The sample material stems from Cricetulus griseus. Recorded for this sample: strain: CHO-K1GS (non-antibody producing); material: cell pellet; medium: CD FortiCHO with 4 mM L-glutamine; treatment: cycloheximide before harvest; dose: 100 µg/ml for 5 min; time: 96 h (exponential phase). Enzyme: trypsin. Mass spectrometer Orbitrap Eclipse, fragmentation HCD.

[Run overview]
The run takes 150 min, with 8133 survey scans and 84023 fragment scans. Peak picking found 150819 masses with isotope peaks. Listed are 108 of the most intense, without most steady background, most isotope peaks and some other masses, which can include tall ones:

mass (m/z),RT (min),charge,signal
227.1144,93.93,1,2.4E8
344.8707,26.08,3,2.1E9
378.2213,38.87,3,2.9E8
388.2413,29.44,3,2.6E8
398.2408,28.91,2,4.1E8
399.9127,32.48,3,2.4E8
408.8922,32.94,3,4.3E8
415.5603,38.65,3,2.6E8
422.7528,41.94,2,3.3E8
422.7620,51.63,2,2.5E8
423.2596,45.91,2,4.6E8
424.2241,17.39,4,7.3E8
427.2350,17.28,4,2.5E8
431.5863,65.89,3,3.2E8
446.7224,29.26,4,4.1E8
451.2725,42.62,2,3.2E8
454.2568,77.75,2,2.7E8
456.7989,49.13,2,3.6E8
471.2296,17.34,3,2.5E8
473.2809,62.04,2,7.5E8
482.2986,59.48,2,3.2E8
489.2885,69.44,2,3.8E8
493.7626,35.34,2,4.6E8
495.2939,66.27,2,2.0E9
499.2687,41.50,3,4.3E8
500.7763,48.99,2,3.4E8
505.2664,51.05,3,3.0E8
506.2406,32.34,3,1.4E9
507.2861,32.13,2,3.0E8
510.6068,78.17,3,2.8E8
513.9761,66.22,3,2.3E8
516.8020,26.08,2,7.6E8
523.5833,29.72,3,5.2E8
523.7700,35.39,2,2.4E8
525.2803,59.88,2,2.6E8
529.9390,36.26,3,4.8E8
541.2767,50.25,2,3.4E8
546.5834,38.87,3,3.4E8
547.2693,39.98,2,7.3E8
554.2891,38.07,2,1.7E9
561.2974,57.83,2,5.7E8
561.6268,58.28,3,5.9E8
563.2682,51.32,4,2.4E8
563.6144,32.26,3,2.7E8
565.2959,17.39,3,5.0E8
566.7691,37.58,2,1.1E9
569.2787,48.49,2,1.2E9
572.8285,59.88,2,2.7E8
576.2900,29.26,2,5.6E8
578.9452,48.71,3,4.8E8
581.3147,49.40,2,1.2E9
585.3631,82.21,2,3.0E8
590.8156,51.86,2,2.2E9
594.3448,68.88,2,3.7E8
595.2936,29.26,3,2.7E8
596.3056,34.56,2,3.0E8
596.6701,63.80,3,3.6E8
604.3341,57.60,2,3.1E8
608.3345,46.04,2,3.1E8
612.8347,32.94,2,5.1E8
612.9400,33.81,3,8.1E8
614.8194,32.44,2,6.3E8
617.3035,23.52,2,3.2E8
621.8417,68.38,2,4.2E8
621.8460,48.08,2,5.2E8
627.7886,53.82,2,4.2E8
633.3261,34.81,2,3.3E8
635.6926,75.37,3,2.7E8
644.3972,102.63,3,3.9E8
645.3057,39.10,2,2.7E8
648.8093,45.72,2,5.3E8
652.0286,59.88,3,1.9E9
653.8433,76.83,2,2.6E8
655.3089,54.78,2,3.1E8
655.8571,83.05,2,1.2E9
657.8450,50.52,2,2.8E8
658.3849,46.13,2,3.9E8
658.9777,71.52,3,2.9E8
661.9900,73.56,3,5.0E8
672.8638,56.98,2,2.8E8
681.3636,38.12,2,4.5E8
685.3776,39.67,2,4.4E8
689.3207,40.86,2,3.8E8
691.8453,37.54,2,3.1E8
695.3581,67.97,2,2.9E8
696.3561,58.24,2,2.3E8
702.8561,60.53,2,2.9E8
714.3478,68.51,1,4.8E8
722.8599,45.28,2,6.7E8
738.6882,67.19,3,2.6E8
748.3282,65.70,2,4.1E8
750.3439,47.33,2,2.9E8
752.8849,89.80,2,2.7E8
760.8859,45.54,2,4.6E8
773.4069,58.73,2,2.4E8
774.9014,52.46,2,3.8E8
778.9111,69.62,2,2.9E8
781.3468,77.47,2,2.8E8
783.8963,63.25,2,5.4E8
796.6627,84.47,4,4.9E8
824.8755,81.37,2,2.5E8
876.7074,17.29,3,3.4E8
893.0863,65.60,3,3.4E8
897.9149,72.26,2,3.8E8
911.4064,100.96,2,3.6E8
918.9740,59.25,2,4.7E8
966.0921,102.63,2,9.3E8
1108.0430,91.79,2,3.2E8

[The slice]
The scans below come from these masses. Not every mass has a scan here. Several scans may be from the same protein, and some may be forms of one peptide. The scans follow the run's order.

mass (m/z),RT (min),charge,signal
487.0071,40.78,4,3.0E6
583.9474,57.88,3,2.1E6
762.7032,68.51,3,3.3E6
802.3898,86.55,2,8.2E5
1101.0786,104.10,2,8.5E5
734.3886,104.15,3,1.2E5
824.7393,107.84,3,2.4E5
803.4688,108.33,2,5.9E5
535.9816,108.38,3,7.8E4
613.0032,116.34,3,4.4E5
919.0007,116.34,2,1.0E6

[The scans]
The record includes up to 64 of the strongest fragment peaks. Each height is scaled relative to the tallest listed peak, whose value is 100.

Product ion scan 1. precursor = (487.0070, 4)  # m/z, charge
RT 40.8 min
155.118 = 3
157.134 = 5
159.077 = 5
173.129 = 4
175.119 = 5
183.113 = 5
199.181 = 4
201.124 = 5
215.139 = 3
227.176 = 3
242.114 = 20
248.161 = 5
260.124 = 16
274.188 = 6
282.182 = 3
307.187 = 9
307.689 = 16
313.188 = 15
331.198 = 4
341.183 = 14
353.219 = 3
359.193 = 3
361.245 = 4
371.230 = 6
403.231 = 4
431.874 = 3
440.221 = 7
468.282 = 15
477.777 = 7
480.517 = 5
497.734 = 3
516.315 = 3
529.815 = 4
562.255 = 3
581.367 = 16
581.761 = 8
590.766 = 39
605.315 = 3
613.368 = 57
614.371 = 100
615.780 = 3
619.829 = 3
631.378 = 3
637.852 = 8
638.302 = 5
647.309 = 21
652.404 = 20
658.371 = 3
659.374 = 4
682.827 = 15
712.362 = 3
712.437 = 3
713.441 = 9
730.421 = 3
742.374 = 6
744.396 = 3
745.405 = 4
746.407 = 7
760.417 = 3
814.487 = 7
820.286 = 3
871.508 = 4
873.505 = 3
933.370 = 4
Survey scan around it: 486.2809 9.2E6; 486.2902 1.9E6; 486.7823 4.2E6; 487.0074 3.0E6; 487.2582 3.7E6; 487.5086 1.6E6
ID: KLEPLALGEDHHEDLTK (confidence 99%)
From: Deoxyhypusine synthase (Dhps, G3HCV7)
Annotation: 248.16: y2+, 361.25: y3+, 605.32: y5+, 742.37: y6+, 440.22: y7++, 497.73: y8++, 562.26: y9++, 590.77: y10++, 647.31: y11++, 431.87: y11+++, 682.83: y12++, 371.23: b3+, 468.28: b4+, 581.37: b5+, 652.40: b6+, 581.76: y10-H2O++, 638.30: y11-H2O++, 353.22: b3-H2O+, 282.18: b5-H2O++
Probably mixed in: TGTVPLEVR (2+), giving 159.08: b2+, 175.12: y1+, 260.12: b3+, 274.19: y2+, 359.19: b4+, 403.23: y3+, 516.32: y4+, 613.37: y5+, 712.44: y6+

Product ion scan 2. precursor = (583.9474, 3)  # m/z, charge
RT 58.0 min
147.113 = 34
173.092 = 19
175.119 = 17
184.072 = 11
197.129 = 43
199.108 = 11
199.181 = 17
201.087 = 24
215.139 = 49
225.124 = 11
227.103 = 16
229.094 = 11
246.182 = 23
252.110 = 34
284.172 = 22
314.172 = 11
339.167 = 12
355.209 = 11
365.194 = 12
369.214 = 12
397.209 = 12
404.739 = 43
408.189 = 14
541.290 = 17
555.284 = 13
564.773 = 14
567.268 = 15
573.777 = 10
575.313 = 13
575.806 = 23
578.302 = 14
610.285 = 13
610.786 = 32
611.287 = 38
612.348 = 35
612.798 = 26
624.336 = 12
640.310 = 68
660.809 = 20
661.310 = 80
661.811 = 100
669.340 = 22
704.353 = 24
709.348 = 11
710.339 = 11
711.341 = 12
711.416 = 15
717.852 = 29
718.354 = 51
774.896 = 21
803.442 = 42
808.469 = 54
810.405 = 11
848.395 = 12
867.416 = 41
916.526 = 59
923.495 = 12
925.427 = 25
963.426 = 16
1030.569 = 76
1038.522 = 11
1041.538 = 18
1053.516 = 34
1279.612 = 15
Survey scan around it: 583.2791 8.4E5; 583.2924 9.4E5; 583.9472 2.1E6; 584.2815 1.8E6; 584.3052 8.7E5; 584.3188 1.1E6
ID: EINNPESVYYWAHK (confidence 99%)
From: Deoxyhypusine synthase (Dhps, G3HCV7)
Annotation: 147.11: y1+, 284.17: y2+, 355.21: y3+, 541.29: y4+, 704.35: y5+, 867.42: y6+, 1053.52: y8+, 1279.61: y10+, 640.31: y10++, 225.12: b2-H2O+, 339.17: b3-H2O+, 215.14: a2+
Probably mixed in: QTALLDADDPVSQLHK (3+), giving 612.35: y5+, 711.42: y6+, 808.47: y7+, 923.50: y8+, 1038.52: y9+

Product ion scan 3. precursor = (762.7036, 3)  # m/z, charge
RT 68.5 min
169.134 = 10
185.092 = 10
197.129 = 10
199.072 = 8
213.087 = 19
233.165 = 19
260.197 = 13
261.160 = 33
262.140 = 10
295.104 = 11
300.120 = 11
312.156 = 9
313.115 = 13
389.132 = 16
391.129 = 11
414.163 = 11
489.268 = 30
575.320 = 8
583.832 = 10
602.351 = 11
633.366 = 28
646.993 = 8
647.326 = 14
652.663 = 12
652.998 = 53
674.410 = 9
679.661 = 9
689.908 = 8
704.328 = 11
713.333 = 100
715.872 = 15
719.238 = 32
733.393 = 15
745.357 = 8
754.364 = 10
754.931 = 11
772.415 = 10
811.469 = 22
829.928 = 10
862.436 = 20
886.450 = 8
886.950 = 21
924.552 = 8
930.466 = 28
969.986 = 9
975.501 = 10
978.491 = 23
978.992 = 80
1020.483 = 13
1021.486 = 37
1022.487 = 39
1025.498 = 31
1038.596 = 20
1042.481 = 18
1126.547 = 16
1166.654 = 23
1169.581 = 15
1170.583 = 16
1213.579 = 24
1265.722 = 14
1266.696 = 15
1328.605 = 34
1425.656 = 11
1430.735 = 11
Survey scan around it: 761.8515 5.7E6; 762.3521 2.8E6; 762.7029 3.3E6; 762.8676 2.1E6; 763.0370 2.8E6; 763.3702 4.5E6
ID: ESNPSNDIFLGHTNIEEIEK (confidence 90%)
From: Complement C1r subcomponent (C1r, G3GUR1)
Annotation: 647.33: y5+, 975.50: y8+, 1169.58: y10+, 886.45: y15++, 978.49: y17++, 652.66: y17+++, 969.99: y17-NH3++, 199.07: b2-H2O+, 313.12: b3-H2O+, 1170.58: y10+ iso1
Probably mixed in: VPDSTYEMIGGLDK (2+), giving 197.13: b2+, 262.14: y2+, 312.16: b3+, 489.27: y5+, 602.35: y6+, 733.39: y7+, 862.44: y8+, 1025.50: y9+, 1126.55: y10+, 1213.58: y11+, 1328.61: y12+, 1425.66: y13+

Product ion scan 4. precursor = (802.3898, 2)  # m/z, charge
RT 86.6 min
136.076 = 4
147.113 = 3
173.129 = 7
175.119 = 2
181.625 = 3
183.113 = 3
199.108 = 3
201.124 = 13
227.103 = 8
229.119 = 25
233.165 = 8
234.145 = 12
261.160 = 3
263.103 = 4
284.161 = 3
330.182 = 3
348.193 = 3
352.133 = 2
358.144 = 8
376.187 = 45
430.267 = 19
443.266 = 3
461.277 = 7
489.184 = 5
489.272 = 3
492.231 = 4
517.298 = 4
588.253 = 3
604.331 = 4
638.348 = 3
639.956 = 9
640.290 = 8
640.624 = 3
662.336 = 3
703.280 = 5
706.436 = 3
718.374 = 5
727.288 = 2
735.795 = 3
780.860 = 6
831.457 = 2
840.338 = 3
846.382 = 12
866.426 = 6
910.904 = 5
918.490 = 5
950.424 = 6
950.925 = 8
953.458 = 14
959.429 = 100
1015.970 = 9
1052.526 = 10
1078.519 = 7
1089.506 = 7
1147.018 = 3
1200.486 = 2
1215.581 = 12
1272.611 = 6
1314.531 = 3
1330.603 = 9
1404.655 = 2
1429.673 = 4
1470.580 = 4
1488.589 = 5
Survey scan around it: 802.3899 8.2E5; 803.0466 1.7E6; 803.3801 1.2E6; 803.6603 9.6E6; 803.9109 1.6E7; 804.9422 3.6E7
ID: SLMGYVSGFGITEDK (confidence 99%)
From: Complement C1r subcomponent (C1r, G3GUR1)
Annotation: 147.11: y1+, 492.23: y4+, 662.34: y6+, 866.43: y8+, 953.46: y9+, 1052.53: y10+, 1215.58: y11+, 1272.61: y12+, 201.12: b2+, 183.11: b2-H2O+, 173.13: a2+, 136.08: immonium Y
Probably mixed in: LDFLPEMMVDHC[+57.0215]SLNSSPVSK (3+), giving 229.12: b2+, 234.15: y2+, 376.19: b3+, 430.27: y4+, 489.27: b4+, 517.30: y5+, 604.33: y6+, 718.37: y7+, 831.46: y8+, 918.49: y9+, 1078.52: y10+, 1330.60: y12+, 1429.67: y13+

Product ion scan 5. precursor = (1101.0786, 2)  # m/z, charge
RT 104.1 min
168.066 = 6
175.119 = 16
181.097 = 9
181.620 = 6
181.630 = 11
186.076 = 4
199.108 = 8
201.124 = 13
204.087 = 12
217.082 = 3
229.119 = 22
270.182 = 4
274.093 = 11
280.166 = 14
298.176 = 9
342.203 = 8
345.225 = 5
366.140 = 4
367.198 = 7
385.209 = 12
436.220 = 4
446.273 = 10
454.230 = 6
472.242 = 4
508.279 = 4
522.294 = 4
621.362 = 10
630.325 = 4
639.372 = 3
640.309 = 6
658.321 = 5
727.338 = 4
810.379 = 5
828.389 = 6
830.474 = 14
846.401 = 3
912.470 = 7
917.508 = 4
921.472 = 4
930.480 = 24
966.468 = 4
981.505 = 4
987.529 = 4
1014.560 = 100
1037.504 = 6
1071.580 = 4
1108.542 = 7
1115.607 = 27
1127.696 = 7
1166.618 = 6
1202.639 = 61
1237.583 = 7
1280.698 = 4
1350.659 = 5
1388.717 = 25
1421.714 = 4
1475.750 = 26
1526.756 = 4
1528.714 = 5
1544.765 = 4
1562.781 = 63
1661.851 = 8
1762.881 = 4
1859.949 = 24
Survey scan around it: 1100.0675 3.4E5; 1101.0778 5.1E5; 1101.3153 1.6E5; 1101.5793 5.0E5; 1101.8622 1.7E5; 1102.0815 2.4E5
ID: DLLPTVSSWSTPSPSSLTGLR (confidence 99%)
From: Proline/serine-rich coiled-coil protein 1 (H671_1g1960, A0A061IKH7)
Annotation: 175.12: y1+, 345.23: y3+, 446.27: y4+, 830.47: y8+, 917.51: y9+, 1014.56: y10+, 1115.61: y11+, 1202.64: y12+, 1388.72: y13+, 1475.75: y14+, 1562.78: y15+, 1661.85: y16+, 1859.95: y18+, 930.48: y18++, 229.12: b2+, 342.20: b3+, 639.37: b6+, 1544.77: y15-H2O+, 921.47: y18-H2O++, 522.29: b5-H2O+, 621.36: b6-H2O+, 981.51: b9-H2O+, 201.12: a2+, 181.10: int(PT-H2O), 199.11: int(PT), 280.17: int(PTV-H2O), 298.18: int(PTV), 385.21: int(PTVS), 472.24: int(PTVSS), 658.32: int(PTVSSW)

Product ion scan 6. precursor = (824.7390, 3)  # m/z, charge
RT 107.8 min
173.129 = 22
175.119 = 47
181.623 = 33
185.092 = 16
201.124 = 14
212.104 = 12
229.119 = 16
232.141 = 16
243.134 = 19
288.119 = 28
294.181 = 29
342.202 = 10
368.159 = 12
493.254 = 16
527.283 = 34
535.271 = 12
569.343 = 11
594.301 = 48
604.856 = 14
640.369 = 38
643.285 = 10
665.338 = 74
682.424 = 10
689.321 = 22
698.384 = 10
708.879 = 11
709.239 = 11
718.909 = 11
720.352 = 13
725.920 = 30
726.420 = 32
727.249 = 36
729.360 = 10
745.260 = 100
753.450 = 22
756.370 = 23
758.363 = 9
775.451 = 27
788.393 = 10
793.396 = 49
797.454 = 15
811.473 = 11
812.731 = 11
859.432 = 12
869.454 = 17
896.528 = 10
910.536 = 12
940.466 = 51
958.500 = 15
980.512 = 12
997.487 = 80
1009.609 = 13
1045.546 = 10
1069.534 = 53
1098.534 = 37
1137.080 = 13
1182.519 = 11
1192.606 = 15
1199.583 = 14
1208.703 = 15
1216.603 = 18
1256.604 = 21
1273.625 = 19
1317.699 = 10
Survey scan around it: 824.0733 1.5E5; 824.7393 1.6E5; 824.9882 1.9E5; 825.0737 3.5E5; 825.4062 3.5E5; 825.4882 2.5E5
ID: GVDYHALLEAFGTTGFQATNFGR (confidence 99%)
From: Deoxyhypusine synthase (Dhps, G3HCV7)
Annotation: 175.12: y1+, 232.14: y2+, 493.25: y4+, 594.30: y5+, 665.34: y6+, 793.40: y7+, 940.47: y8+, 997.49: y9+, 1098.53: y10+, 1199.58: y11+, 1256.60: y12+, 643.29: b6+, 756.37: b7+, 869.45: b8+, 1069.53: b10+, 535.27: b10++, 1216.60: b11+, 1273.63: b12+, 729.36: b14-H2O++, 243.13: int(LE)

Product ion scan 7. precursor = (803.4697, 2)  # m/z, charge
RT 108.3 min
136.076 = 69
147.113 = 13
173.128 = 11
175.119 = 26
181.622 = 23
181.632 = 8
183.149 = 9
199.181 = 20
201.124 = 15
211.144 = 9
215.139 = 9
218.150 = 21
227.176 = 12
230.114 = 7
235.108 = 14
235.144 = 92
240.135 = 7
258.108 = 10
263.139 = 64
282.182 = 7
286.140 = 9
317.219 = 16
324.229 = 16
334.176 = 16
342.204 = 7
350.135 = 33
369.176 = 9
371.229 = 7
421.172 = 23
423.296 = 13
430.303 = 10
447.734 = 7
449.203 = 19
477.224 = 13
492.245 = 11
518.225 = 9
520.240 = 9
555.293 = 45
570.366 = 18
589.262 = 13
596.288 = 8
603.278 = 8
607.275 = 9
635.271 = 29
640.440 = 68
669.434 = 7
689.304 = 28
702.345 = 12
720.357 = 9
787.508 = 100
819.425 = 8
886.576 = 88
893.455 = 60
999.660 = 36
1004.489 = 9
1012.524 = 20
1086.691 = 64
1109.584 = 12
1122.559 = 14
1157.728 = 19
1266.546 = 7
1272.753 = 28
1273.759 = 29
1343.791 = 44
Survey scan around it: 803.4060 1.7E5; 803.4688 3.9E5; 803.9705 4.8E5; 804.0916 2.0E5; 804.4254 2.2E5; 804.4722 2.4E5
ID: VYADASLVFPLLVAK (confidence 99%)
From: Deoxyhypusine synthase (Dhps, G3HCV7)
Annotation: 147.11: y1+, 218.15: y2+, 317.22: y3+, 430.30: y4+, 640.44: y6+, 787.51: y7+, 886.58: y8+, 999.66: y9+, 1086.69: y10+, 1157.73: y11+, 1272.75: y12+, 1343.79: y13+, 263.14: b2+, 334.18: b3+, 449.20: b4+, 520.24: b5+, 607.28: b6+, 720.36: b7+, 819.43: b8+, 201.12: y2-NH3+, 570.37: y11-H2O++, 589.26: b6-H2O+, 702.35: b7-H2O+, 235.14: a2+, 492.25: a5+, 183.15: int(PL-CO), 211.14: int(PL), 235.11: int(YA), 258.11: int(ADA), 324.23: int(PLL), 350.14: int(YAD), 371.23: int(ASLV), 421.17: int(YADA), 423.30: int(PLLV), 136.08: immonium Y, 1273.76: y12+ iso1
Probably mixed in: LLDFGSLSNLQVTQPTVGMNFK (3+), giving 227.18: b2+, 342.20: b3+, 596.29: y5+, 893.46: y8+, 1122.56: y10+

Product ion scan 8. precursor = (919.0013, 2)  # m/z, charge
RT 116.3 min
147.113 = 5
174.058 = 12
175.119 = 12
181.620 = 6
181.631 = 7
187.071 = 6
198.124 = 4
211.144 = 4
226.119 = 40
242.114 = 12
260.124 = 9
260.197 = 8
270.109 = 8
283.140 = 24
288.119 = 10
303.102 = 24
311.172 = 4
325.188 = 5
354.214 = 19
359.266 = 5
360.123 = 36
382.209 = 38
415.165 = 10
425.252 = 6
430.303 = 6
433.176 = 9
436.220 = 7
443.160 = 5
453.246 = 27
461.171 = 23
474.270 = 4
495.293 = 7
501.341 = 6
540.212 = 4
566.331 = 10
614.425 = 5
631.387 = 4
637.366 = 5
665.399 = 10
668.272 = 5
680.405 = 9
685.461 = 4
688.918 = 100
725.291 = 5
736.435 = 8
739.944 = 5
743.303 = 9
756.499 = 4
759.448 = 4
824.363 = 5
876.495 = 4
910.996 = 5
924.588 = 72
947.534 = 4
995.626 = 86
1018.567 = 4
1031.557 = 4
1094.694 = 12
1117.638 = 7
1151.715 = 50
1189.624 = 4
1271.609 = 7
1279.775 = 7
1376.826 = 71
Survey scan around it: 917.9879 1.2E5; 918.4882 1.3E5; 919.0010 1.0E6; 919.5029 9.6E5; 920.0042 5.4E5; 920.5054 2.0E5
ID: [+42.0106]-MEGTPQGVAPAAALAAVLK (confidence 99%)
From: Deoxyhypusine synthase (Dhps, G3HCV7)
Annotation: 147.11: y1+, 260.20: y2+, 359.27: y3+, 430.30: y4+, 501.34: y5+, 614.43: y6+, 685.46: y7+, 756.50: y8+, 924.59: y10+, 995.63: y11+, 1094.69: y12+, 1151.72: y13+, 1279.78: y14+, 1376.83: y15+, 688.92: y15++, 174.06: b1+, 303.10: b2+, 360.12: b3+, 461.17: b4+, 743.30: b7+, 680.41: y15-NH3++, 443.16: b4-H2O+, 540.21: b5-H2O+, 668.27: b6-H2O+, 725.29: b7-H2O+, 824.36: b8-H2O+, 433.18: a4+, 187.07: int(EG), 198.12: int(PQ-CO), 226.12: int(PQ), 270.11: int(EGT-H2O), 283.14: int(PQG), 288.12: int(EGT), 311.17: int(APAA), 325.19: int(GVAP), 382.21: int(PQGV), 453.25: int(PQGVA), 495.29: int(PAAALA)

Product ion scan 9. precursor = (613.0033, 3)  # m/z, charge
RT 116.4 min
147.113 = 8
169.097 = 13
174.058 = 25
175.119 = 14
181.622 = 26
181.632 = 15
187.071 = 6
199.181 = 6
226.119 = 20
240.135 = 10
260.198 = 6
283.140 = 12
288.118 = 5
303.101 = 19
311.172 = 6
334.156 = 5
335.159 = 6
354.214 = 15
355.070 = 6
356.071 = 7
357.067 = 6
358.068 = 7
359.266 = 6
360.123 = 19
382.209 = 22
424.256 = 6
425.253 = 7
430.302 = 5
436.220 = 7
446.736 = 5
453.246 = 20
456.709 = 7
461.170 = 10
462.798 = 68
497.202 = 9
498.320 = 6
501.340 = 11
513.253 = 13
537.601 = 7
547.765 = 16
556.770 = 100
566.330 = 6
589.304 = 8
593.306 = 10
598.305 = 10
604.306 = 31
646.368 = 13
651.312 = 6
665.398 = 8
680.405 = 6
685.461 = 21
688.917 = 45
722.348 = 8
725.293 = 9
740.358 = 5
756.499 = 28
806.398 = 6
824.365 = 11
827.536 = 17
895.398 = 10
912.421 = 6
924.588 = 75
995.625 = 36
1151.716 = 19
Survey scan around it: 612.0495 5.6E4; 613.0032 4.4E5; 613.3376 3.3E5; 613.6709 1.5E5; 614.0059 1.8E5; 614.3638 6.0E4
Same neutral mass as scan 8, in a different charge state and at about the same time. Shared peaks include scan 8's y4+, y5+, y7+, y8+, y10+, y11+, y13+ and y15++.
ID: [+42.0106]-MEGTPQGVAPAAALAAVLK (confidence 99%)
From: Deoxyhypusine synthase (Dhps, G3HCV7)
Annotation: 147.11: y1+, 260.20: y2+, 359.27: y3+, 430.30: y4+, 501.34: y5+, 685.46: y7+, 756.50: y8+, 827.54: y9+, 924.59: y10+, 462.80: y10++, 995.63: y11+, 498.32: y11++, 1151.72: y13+, 688.92: y15++, 174.06: b1+, 303.10: b2+, 360.12: b3+, 461.17: b4+, 680.41: y15-NH3++, 725.29: b7-H2O+, 824.37: b8-H2O+, 895.40: b9-H2O+, 169.10: int(AP), 187.07: int(EG), 226.12: int(PQ), 240.14: int(APA), 283.14: int(PQG), 288.12: int(EGT), 311.17: int(APAA), 382.21: int(PQGV), 424.26: int(PAAAL), 453.25: int(PQGVA)

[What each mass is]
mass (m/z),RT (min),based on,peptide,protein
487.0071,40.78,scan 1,KLEPLALGEDHHEDLTK,Dhps
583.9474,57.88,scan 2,EINNPESVYYWAHK,Dhps
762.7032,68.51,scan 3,ESNPSNDIFLGHTNIEEIEK,C1r
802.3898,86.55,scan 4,SLMGYVSGFGITEDK,C1r
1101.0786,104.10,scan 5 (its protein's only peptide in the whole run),DLLPTVSSWSTPSPSSLTGLR,Proline/serine-rich coiled-coil protein 1 (A0A061IKH7) (rests on one peptide)
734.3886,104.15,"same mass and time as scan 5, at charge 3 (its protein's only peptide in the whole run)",DLLPTVSSWSTPSPSSLTGLR,Proline/serine-rich coiled-coil protein 1 (A0A061IKH7) (rests on one peptide)
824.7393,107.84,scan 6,GVDYHALLEAFGTTGFQATNFGR,Dhps
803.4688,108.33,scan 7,VYADASLVFPLLVAK,Dhps
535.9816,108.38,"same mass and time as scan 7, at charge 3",VYADASLVFPLLVAK,Dhps
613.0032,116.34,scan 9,[+42.0106]-MEGTPQGVAPAAALAAVLK,Dhps
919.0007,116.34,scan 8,[+42.0106]-MEGTPQGVAPAAALAAVLK,Dhps

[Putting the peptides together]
- Scans 1, 2, 6, 7, 8 and 9: 5 peptides of Deoxyhypusine synthase (Dhps, G3HCV7). These scans cover residues 1-19, 39-61, 73-89, 213-226 and 339-353 of its 369 residues.
- Scans 3 and 4: 2 peptides of Complement C1r subcomponent (C1r, G3GUR1). These scans cover residues 512-531 and 588-602 of its 705 residues.